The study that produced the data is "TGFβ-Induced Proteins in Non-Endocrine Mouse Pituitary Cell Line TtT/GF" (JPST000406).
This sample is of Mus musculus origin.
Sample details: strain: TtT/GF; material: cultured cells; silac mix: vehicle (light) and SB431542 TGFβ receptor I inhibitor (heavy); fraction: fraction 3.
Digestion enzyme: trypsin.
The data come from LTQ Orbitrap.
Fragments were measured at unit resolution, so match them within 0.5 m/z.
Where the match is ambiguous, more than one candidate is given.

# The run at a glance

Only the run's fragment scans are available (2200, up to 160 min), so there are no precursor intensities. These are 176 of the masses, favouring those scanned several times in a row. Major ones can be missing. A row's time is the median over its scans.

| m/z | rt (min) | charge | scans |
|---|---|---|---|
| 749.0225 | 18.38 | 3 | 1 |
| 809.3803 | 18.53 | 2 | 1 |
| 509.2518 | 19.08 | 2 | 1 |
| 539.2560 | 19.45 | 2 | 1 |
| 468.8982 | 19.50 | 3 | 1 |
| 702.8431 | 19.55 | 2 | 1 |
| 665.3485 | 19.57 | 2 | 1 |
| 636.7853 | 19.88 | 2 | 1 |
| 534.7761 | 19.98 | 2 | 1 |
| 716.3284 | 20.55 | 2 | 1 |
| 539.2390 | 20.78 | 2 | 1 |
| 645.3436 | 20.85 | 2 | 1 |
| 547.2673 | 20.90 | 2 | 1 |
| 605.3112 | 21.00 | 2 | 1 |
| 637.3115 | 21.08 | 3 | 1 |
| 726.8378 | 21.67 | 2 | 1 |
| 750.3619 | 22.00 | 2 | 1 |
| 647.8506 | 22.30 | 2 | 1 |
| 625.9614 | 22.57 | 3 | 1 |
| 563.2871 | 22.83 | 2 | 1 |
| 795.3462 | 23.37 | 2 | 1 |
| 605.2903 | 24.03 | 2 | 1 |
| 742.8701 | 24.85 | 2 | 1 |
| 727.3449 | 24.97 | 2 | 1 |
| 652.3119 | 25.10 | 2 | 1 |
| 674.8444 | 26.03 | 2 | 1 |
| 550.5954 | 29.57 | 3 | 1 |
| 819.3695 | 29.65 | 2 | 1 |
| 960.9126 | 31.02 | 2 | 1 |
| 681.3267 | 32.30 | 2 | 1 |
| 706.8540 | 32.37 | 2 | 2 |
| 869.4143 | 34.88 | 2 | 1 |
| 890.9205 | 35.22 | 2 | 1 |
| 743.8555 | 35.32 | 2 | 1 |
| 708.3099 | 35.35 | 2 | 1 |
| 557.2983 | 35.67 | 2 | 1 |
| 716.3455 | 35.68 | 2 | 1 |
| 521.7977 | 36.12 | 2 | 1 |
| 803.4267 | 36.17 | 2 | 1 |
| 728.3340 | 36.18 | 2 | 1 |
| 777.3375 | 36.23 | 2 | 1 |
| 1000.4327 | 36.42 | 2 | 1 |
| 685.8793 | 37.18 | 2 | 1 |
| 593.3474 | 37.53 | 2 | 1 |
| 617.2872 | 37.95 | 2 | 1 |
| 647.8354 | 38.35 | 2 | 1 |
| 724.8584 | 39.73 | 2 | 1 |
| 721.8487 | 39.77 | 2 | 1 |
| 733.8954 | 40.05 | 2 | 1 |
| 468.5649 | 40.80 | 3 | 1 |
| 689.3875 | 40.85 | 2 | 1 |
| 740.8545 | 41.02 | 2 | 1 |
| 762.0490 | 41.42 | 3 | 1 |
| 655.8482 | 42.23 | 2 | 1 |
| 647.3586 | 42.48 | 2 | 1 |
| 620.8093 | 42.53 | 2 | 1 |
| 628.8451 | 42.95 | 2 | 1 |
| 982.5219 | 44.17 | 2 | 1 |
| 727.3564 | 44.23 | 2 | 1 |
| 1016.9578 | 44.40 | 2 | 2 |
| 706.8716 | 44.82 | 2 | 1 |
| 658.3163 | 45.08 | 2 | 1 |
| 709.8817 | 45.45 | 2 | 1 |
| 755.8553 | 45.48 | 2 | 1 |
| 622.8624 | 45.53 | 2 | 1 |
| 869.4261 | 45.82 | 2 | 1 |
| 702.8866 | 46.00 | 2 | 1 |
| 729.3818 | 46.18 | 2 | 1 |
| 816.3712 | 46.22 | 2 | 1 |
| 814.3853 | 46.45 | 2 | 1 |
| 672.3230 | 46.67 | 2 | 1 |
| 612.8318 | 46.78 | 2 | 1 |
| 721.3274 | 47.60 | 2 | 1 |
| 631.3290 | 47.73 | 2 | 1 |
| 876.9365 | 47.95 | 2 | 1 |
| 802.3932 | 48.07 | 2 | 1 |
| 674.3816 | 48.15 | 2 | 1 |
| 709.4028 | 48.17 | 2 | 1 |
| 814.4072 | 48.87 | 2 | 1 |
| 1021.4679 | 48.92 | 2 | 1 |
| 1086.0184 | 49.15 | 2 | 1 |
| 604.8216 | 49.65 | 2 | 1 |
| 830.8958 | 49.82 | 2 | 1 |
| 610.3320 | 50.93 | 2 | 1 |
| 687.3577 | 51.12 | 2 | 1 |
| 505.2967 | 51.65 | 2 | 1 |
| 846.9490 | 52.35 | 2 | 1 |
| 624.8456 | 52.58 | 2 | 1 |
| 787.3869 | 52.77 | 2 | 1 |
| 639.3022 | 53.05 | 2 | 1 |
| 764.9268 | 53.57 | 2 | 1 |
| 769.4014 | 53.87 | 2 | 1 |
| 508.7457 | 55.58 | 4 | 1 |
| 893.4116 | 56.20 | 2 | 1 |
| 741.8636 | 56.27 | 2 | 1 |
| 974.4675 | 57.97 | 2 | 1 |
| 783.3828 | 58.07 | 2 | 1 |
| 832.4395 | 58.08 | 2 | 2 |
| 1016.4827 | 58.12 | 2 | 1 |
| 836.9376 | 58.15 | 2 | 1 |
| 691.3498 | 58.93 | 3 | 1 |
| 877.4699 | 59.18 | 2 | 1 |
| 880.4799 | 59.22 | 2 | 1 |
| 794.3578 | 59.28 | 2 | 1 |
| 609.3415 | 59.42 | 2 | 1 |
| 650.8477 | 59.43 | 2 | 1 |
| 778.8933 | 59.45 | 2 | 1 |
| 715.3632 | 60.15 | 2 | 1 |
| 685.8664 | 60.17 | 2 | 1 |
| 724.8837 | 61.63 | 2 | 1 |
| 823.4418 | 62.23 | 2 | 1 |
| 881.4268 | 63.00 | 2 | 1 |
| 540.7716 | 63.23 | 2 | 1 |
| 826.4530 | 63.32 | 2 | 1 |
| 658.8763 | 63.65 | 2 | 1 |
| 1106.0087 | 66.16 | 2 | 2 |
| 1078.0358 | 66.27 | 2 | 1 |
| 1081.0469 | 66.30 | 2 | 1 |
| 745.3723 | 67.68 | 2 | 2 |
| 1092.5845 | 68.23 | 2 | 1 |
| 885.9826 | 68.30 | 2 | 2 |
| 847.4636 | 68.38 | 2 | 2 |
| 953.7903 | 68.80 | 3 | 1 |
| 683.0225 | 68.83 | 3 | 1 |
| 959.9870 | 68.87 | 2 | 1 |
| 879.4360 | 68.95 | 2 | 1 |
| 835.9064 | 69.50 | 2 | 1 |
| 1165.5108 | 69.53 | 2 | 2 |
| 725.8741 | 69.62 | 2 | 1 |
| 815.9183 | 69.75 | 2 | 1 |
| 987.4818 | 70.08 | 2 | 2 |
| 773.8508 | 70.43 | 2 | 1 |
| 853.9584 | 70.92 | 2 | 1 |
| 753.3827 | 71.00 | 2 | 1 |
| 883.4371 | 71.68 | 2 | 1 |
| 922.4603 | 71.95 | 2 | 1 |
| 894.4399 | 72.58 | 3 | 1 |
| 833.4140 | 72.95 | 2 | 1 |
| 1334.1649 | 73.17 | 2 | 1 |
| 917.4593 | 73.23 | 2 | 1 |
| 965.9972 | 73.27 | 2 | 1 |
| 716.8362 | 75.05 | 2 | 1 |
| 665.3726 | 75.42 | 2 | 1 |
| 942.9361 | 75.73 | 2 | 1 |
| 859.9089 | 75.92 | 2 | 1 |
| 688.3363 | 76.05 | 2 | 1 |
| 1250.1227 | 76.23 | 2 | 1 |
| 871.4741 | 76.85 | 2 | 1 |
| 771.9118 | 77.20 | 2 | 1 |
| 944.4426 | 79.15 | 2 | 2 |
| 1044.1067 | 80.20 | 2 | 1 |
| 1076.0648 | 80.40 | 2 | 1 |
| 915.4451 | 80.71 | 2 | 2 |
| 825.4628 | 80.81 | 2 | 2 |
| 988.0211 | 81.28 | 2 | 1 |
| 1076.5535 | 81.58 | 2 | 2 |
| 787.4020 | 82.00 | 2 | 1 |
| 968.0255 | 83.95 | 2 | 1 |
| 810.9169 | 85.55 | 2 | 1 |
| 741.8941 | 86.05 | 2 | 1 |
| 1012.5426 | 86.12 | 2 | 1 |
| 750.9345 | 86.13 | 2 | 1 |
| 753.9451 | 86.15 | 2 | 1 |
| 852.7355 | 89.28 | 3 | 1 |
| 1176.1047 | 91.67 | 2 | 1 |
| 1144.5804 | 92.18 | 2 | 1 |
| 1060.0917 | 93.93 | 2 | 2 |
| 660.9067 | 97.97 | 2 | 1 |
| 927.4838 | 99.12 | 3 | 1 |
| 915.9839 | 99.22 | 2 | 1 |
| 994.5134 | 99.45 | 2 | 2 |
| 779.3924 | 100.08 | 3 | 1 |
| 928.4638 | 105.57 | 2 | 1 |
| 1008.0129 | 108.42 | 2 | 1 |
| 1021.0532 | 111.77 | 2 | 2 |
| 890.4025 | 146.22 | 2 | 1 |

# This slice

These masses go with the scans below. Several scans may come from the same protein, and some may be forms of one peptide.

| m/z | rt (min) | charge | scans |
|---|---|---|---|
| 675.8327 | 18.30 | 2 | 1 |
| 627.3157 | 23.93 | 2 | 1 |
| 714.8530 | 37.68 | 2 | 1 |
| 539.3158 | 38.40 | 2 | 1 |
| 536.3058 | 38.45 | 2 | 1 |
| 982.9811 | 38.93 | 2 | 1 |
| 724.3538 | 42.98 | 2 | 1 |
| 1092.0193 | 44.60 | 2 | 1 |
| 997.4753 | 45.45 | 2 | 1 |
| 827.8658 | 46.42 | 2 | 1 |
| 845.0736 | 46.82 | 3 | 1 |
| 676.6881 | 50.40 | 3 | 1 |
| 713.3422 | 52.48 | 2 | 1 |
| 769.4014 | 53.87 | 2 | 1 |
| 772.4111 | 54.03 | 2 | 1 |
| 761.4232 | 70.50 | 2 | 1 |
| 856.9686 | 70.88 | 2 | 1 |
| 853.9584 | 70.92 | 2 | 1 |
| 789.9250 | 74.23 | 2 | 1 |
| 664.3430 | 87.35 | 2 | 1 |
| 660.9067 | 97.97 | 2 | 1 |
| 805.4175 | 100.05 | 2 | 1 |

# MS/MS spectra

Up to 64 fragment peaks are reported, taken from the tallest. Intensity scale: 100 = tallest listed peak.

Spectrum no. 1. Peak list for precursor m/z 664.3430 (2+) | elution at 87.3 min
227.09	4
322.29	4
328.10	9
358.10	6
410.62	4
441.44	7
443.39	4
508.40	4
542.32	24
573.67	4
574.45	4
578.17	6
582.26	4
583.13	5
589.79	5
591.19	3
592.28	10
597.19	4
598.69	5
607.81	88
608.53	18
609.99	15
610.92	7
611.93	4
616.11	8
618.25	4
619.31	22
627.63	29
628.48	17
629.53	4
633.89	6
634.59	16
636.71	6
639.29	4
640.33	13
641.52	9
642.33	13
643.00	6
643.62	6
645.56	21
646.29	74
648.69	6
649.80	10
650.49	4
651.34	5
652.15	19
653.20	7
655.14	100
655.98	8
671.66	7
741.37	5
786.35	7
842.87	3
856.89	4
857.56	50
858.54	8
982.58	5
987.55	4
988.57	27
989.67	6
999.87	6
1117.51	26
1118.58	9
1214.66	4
Putative peptide: LPEMWETLFR[+6.0201] (very strong)
From: Proteasome adapter and scaffold protein ECM29 (Ecpas, Q6PDI5)
Labelled peaks:
655.14: precursor-H2O++
607.81: y9++
857.56: y6
988.57: y7
1117.51: y8
542.32: y4
328.10: y2
1118.58: y8 iso1
858.54: y6 iso1
786.35: b6
441.44: y3
989.67: y7 iso1
982.58: b8-H2O
322.29: b3-H2O
639.29: b5-H2O
1214.66: y9

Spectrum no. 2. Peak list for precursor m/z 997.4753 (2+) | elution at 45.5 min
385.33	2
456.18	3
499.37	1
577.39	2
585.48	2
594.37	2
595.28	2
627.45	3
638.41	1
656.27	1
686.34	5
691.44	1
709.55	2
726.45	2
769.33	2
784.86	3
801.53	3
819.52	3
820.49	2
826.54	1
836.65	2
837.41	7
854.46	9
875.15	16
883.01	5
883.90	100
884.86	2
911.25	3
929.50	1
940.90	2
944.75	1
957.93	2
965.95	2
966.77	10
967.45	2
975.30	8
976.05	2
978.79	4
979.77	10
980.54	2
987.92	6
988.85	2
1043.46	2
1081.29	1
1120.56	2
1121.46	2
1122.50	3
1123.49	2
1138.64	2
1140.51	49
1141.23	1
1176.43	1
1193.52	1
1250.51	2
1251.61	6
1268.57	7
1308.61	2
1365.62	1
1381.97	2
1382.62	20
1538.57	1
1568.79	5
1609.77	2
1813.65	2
Putative peptide: LNPTWNQPNQDTEAGFR[+6.0201] (very strong)
From: MYG1 exonuclease (Myg1, Q9JK81)
Labelled peaks:
883.90: y15++
1140.51: y10
1382.62: y12
875.15: y15-H2O++
854.46: b7
837.41: b7-NH3
1268.57: y11
1251.61: y11-NH3
1568.79: y13
686.34: y6
1122.50: y10-H2O
456.18: y4
784.86: y13++
801.53: y7
940.90: y16++
1813.65: b16
1308.61: b11
1193.52: b10

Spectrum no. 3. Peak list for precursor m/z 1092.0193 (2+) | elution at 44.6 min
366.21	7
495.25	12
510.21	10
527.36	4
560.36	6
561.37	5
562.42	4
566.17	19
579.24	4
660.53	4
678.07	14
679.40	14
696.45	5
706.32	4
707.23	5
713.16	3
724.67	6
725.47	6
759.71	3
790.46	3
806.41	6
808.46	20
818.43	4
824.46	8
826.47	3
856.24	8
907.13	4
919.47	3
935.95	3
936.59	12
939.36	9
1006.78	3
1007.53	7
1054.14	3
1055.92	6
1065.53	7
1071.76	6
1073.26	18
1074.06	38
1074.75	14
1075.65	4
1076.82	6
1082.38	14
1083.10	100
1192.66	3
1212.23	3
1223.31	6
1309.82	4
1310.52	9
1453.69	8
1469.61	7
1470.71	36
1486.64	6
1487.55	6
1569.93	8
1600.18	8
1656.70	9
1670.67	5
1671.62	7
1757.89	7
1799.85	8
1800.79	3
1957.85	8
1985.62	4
Putative peptide: QPTVTSVC[+57.0215]SESAQELAEGQR[+6.0201] (very strong)
From: PDZ and LIM domain protein 5 (Pdlim5, Q8CI51)
Labelled peaks:
1083.10: precursor-H2O++
1470.71: y13
808.46: y7
566.17: y5
679.40: y6
936.59: y8
495.25: y4
510.21: b5-NH3
1656.70: y15
1310.52: y12
1569.93: y14
1957.85: y18
856.24: b8-NH3
1453.69: y13-NH3
1799.85: b17-H2O
366.21: y3
1007.53: y9
1671.62: b16-NH3
1757.89: y16
1487.55: b14-NH3
1486.64: b14-H2O
1670.67: b16-H2O
696.45: b7-NH3
527.36: b5
919.47: y8-NH3
790.46: y7-H2O

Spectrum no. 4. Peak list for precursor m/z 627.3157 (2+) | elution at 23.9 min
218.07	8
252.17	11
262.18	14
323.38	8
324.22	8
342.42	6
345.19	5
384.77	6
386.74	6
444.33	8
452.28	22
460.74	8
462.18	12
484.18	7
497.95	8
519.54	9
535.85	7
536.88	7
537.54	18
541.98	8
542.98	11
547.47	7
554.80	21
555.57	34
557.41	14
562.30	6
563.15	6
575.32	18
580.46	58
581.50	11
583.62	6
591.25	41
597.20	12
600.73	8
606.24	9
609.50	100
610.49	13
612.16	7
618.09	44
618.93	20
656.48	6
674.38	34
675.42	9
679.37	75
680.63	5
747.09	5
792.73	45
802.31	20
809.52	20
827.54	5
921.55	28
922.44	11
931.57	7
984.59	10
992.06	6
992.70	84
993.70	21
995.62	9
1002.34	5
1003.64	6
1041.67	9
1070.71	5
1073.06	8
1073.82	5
Putative peptide: TC[+57.0215]AELVQEAAR[+6.0201] (very strong)
From: Deaminated glutathione amidase (Nit1, Q8VDK1)
Labelled peaks:
992.70: y9
679.37: y6
580.46: y5
792.73: y7
618.09: precursor-H2O++
674.38: b6
921.55: y8
452.28: y4
993.70: y9 iso1
802.31: b7
575.32: b5
262.18: b2
462.18: b4
581.50: y5 iso1
252.17: y2
922.44: y8 iso1
675.42: b6 iso1
444.33: b4-H2O
323.38: y3
931.57: b8
656.48: b6-H2O
562.30: y5-H2O

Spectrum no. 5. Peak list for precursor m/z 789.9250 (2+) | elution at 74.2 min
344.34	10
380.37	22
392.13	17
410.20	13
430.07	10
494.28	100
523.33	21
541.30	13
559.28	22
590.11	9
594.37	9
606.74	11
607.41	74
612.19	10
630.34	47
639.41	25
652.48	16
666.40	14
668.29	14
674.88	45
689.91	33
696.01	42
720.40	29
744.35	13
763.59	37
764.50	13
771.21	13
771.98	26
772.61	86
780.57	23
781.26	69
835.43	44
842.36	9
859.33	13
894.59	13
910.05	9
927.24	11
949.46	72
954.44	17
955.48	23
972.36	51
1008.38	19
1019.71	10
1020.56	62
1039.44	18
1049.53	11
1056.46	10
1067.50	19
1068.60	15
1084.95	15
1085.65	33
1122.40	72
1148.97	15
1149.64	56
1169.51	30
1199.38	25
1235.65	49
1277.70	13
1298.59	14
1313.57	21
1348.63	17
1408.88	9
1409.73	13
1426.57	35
Putative peptide: STLQEANDILNNLK[+6.0201] (very strong)
From: Laminin subunit gamma-1 (Lamc1, P02468)
Labelled peaks:
494.28: y4
607.41: y5
949.46: y8
781.26: precursor-H2O++
1020.56: y9
1149.64: y10
972.36: b9
630.34: b6
835.43: y7
696.01: y12++
1426.57: b13
1085.65: b10
720.40: y6
1199.38: b11
639.41: y11++
955.48: b9-NH3
559.28: b5
380.37: y3
1313.57: b12
1067.50: b10-H2O
954.44: b9-H2O
1068.60: b10-H2O iso1
541.30: b5-H2O
859.33: b8
1277.70: y11
744.35: b7
1409.73: b13-NH3
612.19: b6-H2O
430.07: b4
842.36: b8-NH3

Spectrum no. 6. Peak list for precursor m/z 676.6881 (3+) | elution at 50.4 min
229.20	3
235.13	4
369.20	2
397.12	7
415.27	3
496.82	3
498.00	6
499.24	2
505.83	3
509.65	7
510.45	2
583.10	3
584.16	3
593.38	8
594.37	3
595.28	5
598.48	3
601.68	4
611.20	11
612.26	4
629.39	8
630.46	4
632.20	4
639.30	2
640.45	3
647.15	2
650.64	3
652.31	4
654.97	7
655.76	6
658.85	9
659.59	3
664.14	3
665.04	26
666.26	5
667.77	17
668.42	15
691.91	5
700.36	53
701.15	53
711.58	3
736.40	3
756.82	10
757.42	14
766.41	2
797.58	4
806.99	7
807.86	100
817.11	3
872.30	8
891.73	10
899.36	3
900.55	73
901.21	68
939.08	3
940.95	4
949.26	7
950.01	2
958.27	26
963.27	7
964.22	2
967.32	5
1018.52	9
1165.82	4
Putative peptide: LDGETIPHFPANQEVLNK[+6.0201] (very strong)
From: Adenylosuccinate synthetase isozyme 2 (Adss2, P46664)
Labelled peaks:
807.86: y14++
900.55: y16++
700.36: y12++
958.27: y17++
611.20: b6-H2O
756.82: y13++
891.73: y16-H2O++
1018.52: y9
629.39: b6
397.12: b4-H2O
612.26: b6-H2O iso1
1165.82: y10
415.27: b4
736.40: y6
229.20: b2
505.83: b9++

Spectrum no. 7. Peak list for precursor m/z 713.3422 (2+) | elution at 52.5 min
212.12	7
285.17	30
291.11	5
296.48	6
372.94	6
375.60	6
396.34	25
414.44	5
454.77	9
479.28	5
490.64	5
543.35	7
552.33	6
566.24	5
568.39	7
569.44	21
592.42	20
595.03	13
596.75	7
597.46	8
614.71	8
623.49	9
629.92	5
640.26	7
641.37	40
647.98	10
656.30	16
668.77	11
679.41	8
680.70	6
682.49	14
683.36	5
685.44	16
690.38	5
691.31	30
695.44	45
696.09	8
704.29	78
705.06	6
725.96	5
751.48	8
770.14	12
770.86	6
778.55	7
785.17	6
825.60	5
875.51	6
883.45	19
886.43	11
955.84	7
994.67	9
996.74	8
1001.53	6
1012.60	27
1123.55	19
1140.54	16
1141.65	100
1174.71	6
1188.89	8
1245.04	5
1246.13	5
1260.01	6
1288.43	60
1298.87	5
Putative peptide: HFEELETIMDR[+6.0201] (very strong)
From: SWI/SNF complex subunit SMARCC2 (Smarcc2, Q6PDG5) (or a close relative)
Labelled peaks:
1141.65: y9
704.29: precursor-H2O++
1288.43: y10
641.37: y5
285.17: b2
1012.60: y8
396.34: b3-H2O
883.45: y7
1123.55: y9-H2O
656.30: b5
886.43: b7
543.35: b4

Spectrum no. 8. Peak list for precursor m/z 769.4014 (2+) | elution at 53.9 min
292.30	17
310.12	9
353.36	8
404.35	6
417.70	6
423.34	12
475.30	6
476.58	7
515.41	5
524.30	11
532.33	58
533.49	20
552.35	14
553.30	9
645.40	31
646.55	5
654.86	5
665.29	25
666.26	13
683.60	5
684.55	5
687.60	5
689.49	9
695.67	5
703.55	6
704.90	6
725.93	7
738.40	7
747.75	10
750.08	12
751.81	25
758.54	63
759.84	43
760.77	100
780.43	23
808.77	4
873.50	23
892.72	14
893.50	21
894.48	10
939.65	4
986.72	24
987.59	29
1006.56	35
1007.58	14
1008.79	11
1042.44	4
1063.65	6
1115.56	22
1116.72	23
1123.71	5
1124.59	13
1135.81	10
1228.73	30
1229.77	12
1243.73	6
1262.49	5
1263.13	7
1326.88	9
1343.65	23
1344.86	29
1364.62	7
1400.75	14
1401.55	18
Putative peptide: HGDLELDILGAQTR (very strong)
From: Chondroitin sulfate proteoglycan 4 (Cspg4, Q8VHY0)
Labelled peaks:
760.77: precursor-H2O++
758.54: y7
532.33: y5
1006.56: b9
645.40: y6
1228.73: y11
665.29: b6
986.72: y9
873.50: y8
780.43: b7
1343.65: y12
1115.56: y10
893.50: b8
533.49: y5 iso1
552.35: b5
1400.75: y13
1007.58: b9 iso1
666.26: b6 iso1
423.34: b4
1229.77: y11 iso1
524.30: a5
894.48: b8 iso1
310.12: b3
404.35: y3
1063.65: b10
475.30: y4
515.41: y5-NH3
646.55: y6 iso1

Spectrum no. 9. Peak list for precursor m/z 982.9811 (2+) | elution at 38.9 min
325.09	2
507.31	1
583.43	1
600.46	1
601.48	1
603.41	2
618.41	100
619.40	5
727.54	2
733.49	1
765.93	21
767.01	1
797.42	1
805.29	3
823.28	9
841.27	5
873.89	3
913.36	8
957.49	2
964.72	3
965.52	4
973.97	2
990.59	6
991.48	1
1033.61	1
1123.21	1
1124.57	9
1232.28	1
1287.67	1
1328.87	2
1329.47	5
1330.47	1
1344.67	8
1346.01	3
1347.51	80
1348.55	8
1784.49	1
Putative peptide: FATDGEGYK[+6.0201]PC[+57.0215]DPQVIR[+6.0201] (very strong)
From: Spectrin beta chain, non-erythrocytic 1 (Sptbn1, Q62261)
Labelled peaks:
618.41: y5
1347.51: b12
765.93: y13++
823.28: b8-H2O
1124.57: y9
1348.55: b12 iso1
1344.67: y11
990.59: y8
841.27: b8
1329.47: b12-H2O
619.40: y5 iso1
873.89: y15++
991.48: y8 iso1

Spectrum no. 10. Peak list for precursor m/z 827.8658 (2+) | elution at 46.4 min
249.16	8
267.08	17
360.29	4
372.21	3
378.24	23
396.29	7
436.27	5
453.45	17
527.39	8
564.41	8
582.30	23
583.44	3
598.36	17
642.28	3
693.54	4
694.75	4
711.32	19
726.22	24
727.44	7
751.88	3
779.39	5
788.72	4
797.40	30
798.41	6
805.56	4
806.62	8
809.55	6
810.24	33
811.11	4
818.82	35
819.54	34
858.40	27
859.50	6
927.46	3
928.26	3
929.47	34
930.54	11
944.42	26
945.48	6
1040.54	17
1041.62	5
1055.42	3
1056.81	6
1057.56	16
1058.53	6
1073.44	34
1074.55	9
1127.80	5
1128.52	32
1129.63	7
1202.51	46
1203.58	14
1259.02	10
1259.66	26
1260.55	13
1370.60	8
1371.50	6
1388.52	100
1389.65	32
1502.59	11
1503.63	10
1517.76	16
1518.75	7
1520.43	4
Putative peptide: HEEMAQAFEEWNK[+6.0201] (very strong)
From: 6-phosphogluconate dehydrogenase, decarboxylating (Pgd, Q9DCD0)
Labelled peaks:
1388.52: b11 or y11
1202.51: b10
818.82: precursor-H2O++
1073.44: b9
929.47: y7
1128.52: y9
797.40: b7
858.40: y6
944.42: b8
1259.66: y10
726.22: b6
582.30: y4
378.24: b3-H2O
711.32: y5
267.08: b2
598.36: b5
1040.54: y8-NH3
453.45: y3
1057.56: y8
1517.76: y12
1203.58: b10 iso1
1260.55: y10 iso1
1502.59: b12
930.54: y7 iso1
1503.63: b12 iso1
1074.55: b9 iso1
1370.60: y11-H2O or b11-H2O
564.41: y4-H2O
527.39: b4
1518.75: y12 iso1
396.29: b3
1129.63: y9 iso1
945.48: b8 iso1
798.41: b7 iso1
859.50: y6 iso1
1058.53: y8 iso1
779.39: b7-H2O
1041.62: y8-NH3 iso1
436.27: y3-NH3
1055.42: b9-H2O
751.88: b12++
927.46: b8-NH3
583.44: y4 iso1

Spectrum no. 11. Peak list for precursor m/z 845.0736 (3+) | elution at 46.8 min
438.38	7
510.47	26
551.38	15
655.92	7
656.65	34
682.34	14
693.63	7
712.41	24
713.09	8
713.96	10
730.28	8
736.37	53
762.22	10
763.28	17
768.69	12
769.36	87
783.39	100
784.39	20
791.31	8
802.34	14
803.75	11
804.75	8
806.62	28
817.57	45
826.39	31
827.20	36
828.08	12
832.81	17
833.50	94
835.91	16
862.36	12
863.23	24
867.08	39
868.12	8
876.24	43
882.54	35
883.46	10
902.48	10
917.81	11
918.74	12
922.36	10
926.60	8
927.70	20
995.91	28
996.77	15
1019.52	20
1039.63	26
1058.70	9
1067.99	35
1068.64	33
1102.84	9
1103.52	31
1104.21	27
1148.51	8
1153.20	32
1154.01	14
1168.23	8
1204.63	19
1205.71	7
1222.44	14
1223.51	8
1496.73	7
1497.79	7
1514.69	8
Putative peptide: EVVAGSHELGQDYEHVTMLQER[+6.0201] (very strong)
From: Spectrin beta chain, non-erythrocytic 1 (Sptbn1, Q62261)
Labelled peaks:
783.39: y6
769.36: y20+++
736.37: y19+++
817.57: b15-H2O++
876.24: b16++
867.08: b16-H2O++
1067.99: y18++
882.54: y7
656.65: y10++
1153.20: y20++
1103.52: y19++
826.39: b15++
806.62: y13++
995.91: y16++
1039.63: y17++ or b19-H2O++
510.47: y8++
863.23: y14++
712.41: y18+++
1019.52: y8
784.39: y6 iso1
927.70: y15++
1204.63: b12-H2O
551.38: y4
1222.44: b12
802.34: y21+++
682.34: y5
713.96: y11++
922.36: b9
883.46: y7 iso1
1168.23: b21-H2O++
1148.51: y9
791.31: b8-H2O
1514.69: b14
926.60: b17++
1223.51: b12 iso1
1205.71: b12-H2O iso1
1496.73: b14-H2O

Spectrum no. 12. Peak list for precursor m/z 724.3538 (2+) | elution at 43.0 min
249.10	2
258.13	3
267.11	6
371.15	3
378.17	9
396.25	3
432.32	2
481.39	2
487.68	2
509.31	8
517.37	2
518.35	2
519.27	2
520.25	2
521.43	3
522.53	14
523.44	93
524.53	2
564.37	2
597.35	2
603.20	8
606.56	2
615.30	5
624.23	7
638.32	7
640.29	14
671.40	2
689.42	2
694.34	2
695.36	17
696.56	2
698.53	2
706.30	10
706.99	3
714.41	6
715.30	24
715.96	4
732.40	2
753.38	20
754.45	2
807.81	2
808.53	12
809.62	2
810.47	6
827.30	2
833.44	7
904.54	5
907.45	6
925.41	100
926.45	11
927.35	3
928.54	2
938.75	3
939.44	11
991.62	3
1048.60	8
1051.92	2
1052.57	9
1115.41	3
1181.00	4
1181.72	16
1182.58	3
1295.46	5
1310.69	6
Putative peptide: HEELMLGDPC[+57.0215]LK[+6.0201] (very strong)
From: Bifunctional glutamate/proline--tRNA ligase (Eprs1, Q8CGC7)
Labelled peaks:
925.41: b8
523.44: y4
715.30: precursor-H2O++
753.38: b6
695.36: y6
1181.72: y10
640.29: b5
808.53: y7
926.45: b8 iso1
939.44: y8
1052.57: y9
378.17: b3-H2O
509.31: b4
638.32: y5
810.47: b7
267.11: b2
1310.69: y11
907.45: b8-H2O
1295.46: b11
396.25: b3
524.53: y4 iso1
754.45: b6 iso1
249.10: b2-H2O
696.56: y6 iso1
809.62: y7 iso1

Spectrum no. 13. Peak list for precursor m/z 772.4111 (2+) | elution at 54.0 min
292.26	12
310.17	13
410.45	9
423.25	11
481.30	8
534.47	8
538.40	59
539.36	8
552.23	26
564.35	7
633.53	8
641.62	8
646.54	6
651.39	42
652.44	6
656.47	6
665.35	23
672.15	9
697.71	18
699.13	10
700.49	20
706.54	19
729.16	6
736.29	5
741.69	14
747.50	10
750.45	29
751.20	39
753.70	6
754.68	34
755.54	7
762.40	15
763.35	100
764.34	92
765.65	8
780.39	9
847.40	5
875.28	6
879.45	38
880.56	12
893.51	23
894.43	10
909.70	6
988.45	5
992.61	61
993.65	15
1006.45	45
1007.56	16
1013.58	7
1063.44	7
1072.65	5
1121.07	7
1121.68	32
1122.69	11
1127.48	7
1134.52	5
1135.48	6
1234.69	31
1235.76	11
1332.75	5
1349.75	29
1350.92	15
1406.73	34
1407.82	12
Compared with scan 8, the neutral mass is about 6.02 Da heavier. Shared peaks include scan 8's b3, b4, b5, b6, b7, b8, b9 and b10. Shifted by that mass: scan 8's y3 to 410.45, y4 to 481.30, y5 to 538.40, y6 to 651.39, y8 to 879.45.
Putative peptide: HGDLELDILGAQTR[+6.0201] (very strong)
From: Chondroitin sulfate proteoglycan 4 (Cspg4, Q8VHY0)
Labelled peaks:
763.35: precursor-H2O++
992.61: y9
538.40: y5
1006.45: b9
651.39: y6
879.45: y8
1406.73: y13
1121.68: y10
1234.69: y11
1349.75: y12
552.23: b5
665.35: b6
893.51: b8
1007.56: b9 iso1
1350.92: y12 iso1
762.40: b7-H2O
993.65: y9 iso1
310.17: b3
880.56: y8 iso1
1407.82: y13 iso1
1122.69: y10 iso1
423.25: b4
1235.76: y11 iso1
747.50: y7-NH3
894.43: b8 iso1
410.45: y3
780.39: b7
539.36: y5 iso1
481.30: y4
1063.44: b10
652.44: y6 iso1
1332.75: y12-NH3
1134.52: b11
988.45: b9-H2O

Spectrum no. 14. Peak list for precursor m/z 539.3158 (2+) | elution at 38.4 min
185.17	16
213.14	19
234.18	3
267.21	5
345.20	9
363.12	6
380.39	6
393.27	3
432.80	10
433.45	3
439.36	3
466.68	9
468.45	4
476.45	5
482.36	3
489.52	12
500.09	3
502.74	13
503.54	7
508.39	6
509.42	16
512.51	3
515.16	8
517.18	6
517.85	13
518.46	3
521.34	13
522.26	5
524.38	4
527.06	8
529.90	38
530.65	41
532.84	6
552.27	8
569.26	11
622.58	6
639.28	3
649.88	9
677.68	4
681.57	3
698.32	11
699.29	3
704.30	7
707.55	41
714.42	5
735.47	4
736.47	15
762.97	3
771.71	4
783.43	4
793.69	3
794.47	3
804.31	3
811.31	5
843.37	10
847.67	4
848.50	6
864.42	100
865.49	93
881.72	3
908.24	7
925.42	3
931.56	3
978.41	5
Putative peptide: VLENIELNK[+6.0201] (very strong)
From: Eukaryotic translation initiation factor 3 subunit L (Eif3l, Q8QZY1)
Labelled peaks:
865.49: y7
530.65: precursor-H2O++
213.14: b2
509.42: y4
185.17: a2
736.47: y6
569.26: b5
698.32: b6
552.27: b5-NH3
380.39: y3
848.50: y7-NH3
267.21: y2
783.43: a7
699.29: b6 iso1
925.42: b8

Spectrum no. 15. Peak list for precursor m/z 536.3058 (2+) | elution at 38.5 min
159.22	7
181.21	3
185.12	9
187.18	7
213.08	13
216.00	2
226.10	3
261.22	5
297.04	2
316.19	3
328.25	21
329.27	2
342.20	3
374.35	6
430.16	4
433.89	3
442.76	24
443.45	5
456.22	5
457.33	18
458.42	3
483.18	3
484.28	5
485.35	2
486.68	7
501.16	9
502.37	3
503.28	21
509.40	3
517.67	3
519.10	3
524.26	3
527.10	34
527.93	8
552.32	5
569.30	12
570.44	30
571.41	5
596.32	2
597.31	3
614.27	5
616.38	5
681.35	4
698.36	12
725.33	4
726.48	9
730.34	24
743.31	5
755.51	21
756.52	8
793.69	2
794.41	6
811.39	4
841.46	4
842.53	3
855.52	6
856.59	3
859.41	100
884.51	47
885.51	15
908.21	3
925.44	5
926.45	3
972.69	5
Compared with scan 14, the neutral mass is about 6.02 Da lighter. The peaks in common include that scan's b2, b5, b6 and b8. Moved by the same mass: that scan's y2 to 261.22, y3 to 374.35, y4 to 503.28, y6 to 730.34, y7 to 859.41.
Putative peptide: VLENIELNK (very strong)
From: Eukaryotic translation initiation factor 3 subunit L (Eif3l, Q8QZY1)
Labelled peaks:
859.41: y7
527.10: precursor-H2O++
730.34: y6
503.28: y4
213.08: b2
569.30: b5
698.36: b6
185.12: a2
374.35: y3
794.41: b7-NH3
552.32: b5-NH3
456.22: b4
261.22: y2
616.38: y5
925.44: b8
430.16: y7++
811.39: b7
681.35: b6-NH3
841.46: y7-H2O
926.45: b8 iso1
342.20: b3

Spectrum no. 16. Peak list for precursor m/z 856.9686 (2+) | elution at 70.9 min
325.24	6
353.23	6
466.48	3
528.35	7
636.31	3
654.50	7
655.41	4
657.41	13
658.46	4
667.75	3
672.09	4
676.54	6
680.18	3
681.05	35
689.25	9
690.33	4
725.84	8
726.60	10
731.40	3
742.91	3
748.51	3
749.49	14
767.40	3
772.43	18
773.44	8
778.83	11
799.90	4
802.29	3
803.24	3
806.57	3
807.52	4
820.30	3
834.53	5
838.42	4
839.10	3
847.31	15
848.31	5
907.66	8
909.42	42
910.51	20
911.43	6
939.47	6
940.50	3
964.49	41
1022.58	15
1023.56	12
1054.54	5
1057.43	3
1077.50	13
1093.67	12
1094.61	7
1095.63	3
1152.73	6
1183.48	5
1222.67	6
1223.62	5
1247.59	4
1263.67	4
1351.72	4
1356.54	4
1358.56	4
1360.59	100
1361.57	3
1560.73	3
Putative peptide: VGPVPWLGPQTDEAIK[+6.0201] (very strong)
From: Ferrochelatase, mitochondrial (Fech, P22315)
Labelled peaks:
1360.59: y12
964.49: y9
681.05: y12++
749.49: b7
1077.50: y10
778.83: y14++
907.66: y8
325.24: a4
353.23: b4
1263.67: y11
1358.56: b13-H2O
1247.59: b12
807.52: y15++
636.31: b6
806.57: b8
466.48: y4
731.40: b7-H2O
1361.57: y12 iso1
1560.73: b15

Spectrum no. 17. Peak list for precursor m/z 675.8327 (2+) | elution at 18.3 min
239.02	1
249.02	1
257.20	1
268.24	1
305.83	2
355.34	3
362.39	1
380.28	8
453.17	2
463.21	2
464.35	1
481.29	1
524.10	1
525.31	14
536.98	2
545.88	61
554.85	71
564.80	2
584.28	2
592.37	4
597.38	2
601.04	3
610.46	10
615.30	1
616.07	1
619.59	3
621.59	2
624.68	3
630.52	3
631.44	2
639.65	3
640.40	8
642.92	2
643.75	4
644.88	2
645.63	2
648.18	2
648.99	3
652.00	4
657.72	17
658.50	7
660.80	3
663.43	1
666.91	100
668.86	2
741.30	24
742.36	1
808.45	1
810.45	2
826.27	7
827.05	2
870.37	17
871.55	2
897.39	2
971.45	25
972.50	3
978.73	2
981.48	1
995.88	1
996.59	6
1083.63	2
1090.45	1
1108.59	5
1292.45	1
Putative peptide: IEHTETDAVSSR[+6.0201] (very strong)
From: Mechanosensitive cation channel TMEM63B (Tmem63b, Q3TWI9)
Labelled peaks:
666.91: precursor-H2O++
554.85: y10++
545.88: y10-H2O++
971.45: y9
741.30: y7
870.37: y8
525.31: y5
610.46: b5
640.40: y6
380.28: b3
826.27: b7
996.59: b9
1108.59: y10
592.37: b5-H2O
972.50: y9 iso1
355.34: y3
619.59: y11++
1083.63: b10
871.55: y8 iso1
742.36: y7 iso1

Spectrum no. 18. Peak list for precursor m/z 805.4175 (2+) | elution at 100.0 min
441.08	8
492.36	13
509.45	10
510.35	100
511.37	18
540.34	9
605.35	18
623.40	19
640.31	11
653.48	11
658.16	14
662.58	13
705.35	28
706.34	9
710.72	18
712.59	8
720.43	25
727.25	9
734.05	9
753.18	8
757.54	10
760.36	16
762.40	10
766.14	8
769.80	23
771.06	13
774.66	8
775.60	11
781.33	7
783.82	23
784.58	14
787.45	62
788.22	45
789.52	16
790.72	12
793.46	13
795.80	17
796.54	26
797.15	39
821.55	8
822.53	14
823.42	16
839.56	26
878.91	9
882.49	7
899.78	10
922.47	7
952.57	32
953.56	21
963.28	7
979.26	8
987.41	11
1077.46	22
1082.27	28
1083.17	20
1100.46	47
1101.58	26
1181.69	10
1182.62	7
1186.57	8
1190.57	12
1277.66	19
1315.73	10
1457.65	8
Putative peptide: MYESFIESLPFLK[+6.0201] (very strong)
From: cAMP-dependent protein kinase type II-beta regulatory subunit (Prkar2b, P31324)
Labelled peaks:
510.35: y4
1100.46: b9
952.57: y8
839.56: y7
796.54: precursor-H2O++
1101.58: b9 iso1
953.56: y8 iso1
623.40: y5
605.35: y5-H2O
511.37: y4 iso1
492.36: y4-H2O
987.41: b8
640.31: b5-H2O
1315.73: y11
1186.57: y10
1457.65: b12
882.49: b7-H2O

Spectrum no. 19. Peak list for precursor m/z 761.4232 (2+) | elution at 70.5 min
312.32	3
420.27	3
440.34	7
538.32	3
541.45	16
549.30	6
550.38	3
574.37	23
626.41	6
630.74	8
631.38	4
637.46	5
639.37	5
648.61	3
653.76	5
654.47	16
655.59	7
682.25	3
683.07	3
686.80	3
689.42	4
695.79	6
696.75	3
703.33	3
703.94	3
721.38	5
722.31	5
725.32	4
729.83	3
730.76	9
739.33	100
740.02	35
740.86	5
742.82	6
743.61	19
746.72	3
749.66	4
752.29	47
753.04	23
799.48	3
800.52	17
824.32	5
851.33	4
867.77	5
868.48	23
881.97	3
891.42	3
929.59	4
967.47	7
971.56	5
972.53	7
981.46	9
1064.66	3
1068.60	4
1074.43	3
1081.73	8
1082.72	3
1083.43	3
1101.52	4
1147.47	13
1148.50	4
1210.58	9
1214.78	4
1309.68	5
Putative peptide: LVVENVDVLTQMR[+6.0201] (very strong)
From: Nck-associated protein 1 (Nckap1, P28660)
Labelled peaks:
752.29: precursor-H2O++
868.48: y7 or b8
654.47: y5 or b6
541.45: y4 or y9++
981.46: b9
1210.58: y10 or b11
1081.73: y9
440.34: y3
967.47: y8
626.41: a6
1309.68: y11
538.32: b5-NH3

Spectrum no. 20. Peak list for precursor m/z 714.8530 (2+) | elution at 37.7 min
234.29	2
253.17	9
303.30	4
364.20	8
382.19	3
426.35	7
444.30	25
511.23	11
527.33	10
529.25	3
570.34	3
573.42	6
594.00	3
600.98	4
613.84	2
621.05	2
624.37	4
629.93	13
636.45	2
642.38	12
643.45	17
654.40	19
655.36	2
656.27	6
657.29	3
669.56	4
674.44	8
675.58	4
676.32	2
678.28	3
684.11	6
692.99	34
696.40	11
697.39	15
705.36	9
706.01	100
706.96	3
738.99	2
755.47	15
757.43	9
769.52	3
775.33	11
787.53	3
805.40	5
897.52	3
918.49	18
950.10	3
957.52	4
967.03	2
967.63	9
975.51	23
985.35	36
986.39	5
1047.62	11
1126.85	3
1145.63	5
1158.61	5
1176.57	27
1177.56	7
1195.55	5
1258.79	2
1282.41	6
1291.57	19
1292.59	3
Putative peptide: HDEEYTPLPLSK (very strong)
From: Phospholipase A and acyltransferase 3 (Plaat3, Q8R3U1)
Labelled peaks:
706.01: precursor-H2O++
985.35: b8
1176.57: y10
444.30: y4
654.40: y6
1291.57: y11
918.49: y8
755.47: y7
511.23: b4
775.33: b6
1047.62: y9
757.43: b6-H2O
253.17: b2
674.44: b5
364.20: b3-H2O
426.35: y4-H2O
656.27: b5-H2O
986.39: b8 iso1
1195.55: b10
1158.61: y10-H2O
957.52: a8
675.58: b5 iso1
657.29: b5-H2O iso1
1292.59: y11 iso1
382.19: b3
636.45: y6-H2O
234.29: y2
655.36: y6 iso1

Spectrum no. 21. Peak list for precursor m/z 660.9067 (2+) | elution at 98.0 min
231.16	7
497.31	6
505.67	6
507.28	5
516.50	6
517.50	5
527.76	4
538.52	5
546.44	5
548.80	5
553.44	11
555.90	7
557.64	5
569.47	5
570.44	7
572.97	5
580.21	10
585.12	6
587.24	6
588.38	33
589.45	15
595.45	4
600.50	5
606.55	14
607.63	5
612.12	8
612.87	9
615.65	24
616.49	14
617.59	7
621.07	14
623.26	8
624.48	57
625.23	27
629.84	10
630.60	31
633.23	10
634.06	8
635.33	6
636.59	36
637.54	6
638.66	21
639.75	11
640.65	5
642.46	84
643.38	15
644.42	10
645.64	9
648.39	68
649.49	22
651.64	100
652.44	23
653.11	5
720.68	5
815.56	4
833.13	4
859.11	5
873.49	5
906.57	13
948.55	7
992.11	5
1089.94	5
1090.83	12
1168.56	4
Putative peptide: unassigned

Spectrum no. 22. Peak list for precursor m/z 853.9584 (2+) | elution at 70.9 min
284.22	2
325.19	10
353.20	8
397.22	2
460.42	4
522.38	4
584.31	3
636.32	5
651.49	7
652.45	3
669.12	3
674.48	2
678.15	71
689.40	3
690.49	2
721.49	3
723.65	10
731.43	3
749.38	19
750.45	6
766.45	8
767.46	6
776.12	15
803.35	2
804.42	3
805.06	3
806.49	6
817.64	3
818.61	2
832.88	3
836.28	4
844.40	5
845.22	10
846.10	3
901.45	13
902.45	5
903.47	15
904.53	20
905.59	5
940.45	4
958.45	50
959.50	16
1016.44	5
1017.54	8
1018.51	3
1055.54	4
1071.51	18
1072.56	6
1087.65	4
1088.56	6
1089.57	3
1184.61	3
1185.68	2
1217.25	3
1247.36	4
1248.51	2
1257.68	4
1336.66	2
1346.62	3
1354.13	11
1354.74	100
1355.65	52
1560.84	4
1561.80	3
Compared with scan 16, the neutral mass is about 6.02 Da lighter. The peaks in common include scan 16's b4, b6, b7, b8 and b15. Shifted by that mass: scan 16's y8 to 901.45, y9 to 958.45, y10 to 1071.51, y11 to 1257.68, y12 to 1354.74.
Putative peptide: VGPVPWLGPQTDEAIK (very strong)
From: Ferrochelatase, mitochondrial (Fech, P22315)
Labelled peaks:
1354.74: y12
678.15: y12++
1355.65: y12 iso1
958.45: y9
749.38: b7
1071.51: y10
959.50: y9 iso1
903.47: b9
776.12: y14++
901.45: y8
845.22: precursor-H2O++
325.19: a4
353.20: b4
1072.56: y10 iso1
750.45: b7 iso1
806.49: b8
902.45: y8 iso1
636.32: b6
1560.84: b15
940.45: y9-H2O
1257.68: y11
731.43: b7-H2O
1561.80: b15 iso1
804.42: y7
721.49: a7
1336.66: y12-H2O

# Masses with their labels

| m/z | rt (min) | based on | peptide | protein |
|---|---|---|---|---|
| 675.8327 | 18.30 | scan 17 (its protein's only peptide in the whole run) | IEHTETDAVSSR[+6.0201] | Tmem63b (rests on one peptide) |
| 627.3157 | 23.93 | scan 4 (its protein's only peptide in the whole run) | TC[+57.0215]AELVQEAAR[+6.0201] | Nit1 (rests on one peptide) |
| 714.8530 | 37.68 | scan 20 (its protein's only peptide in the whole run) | HDEEYTPLPLSK | Plaat3 (rests on one peptide) |
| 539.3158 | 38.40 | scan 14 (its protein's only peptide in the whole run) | VLENIELNK[+6.0201] | Eif3l (rests on one peptide) |
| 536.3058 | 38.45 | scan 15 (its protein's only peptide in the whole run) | VLENIELNK | Eif3l (rests on one peptide) |
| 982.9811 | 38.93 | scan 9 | FATDGEGYK[+6.0201]PC[+57.0215]DPQVIR[+6.0201] | Sptbn1 |
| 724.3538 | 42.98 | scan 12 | HEELMLGDPC[+57.0215]LK[+6.0201] | Eprs1 |
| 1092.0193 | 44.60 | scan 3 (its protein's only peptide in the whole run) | QPTVTSVC[+57.0215]SESAQELAEGQR[+6.0201] | Pdlim5 (rests on one peptide) |
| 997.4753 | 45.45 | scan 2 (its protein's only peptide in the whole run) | LNPTWNQPNQDTEAGFR[+6.0201] | Myg1 (rests on one peptide) |
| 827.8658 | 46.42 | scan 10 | HEEMAQAFEEWNK[+6.0201] | Pgd |
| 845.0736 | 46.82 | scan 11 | EVVAGSHELGQDYEHVTMLQER[+6.0201] | Sptbn1 |
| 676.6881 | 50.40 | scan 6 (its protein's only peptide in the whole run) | LDGETIPHFPANQEVLNK[+6.0201] | Adss2 (rests on one peptide) |
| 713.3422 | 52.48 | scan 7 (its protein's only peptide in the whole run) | HFEELETIMDR[+6.0201] | Smarcc2 (or a close relative) (rests on one peptide) |
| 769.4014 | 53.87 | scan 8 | HGDLELDILGAQTR | Cspg4 |
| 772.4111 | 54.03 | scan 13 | HGDLELDILGAQTR[+6.0201] | Cspg4 |
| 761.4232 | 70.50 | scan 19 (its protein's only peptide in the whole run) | LVVENVDVLTQMR[+6.0201] | Nckap1 (rests on one peptide) |
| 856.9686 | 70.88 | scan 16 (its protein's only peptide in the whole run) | VGPVPWLGPQTDEAIK[+6.0201] | Fech (rests on one peptide) |
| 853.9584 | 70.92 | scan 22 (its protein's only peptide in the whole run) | VGPVPWLGPQTDEAIK | Fech (rests on one peptide) |
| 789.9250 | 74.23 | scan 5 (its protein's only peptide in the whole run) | STLQEANDILNNLK[+6.0201] | Lamc1 (rests on one peptide) |
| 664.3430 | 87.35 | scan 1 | LPEMWETLFR[+6.0201] | Ecpas |
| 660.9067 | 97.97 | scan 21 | unlabelled | - |
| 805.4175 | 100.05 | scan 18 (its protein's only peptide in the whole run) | MYESFIESLPFLK[+6.0201] | Prkar2b (rests on one peptide) |

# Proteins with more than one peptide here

- Scans 9 and 11: 2 peptides of Spectrin beta chain, non-erythrocytic 1 (Sptbn1, Q62261). These scans cover residues 594-610 and 1718-1739 of its 2363 residues.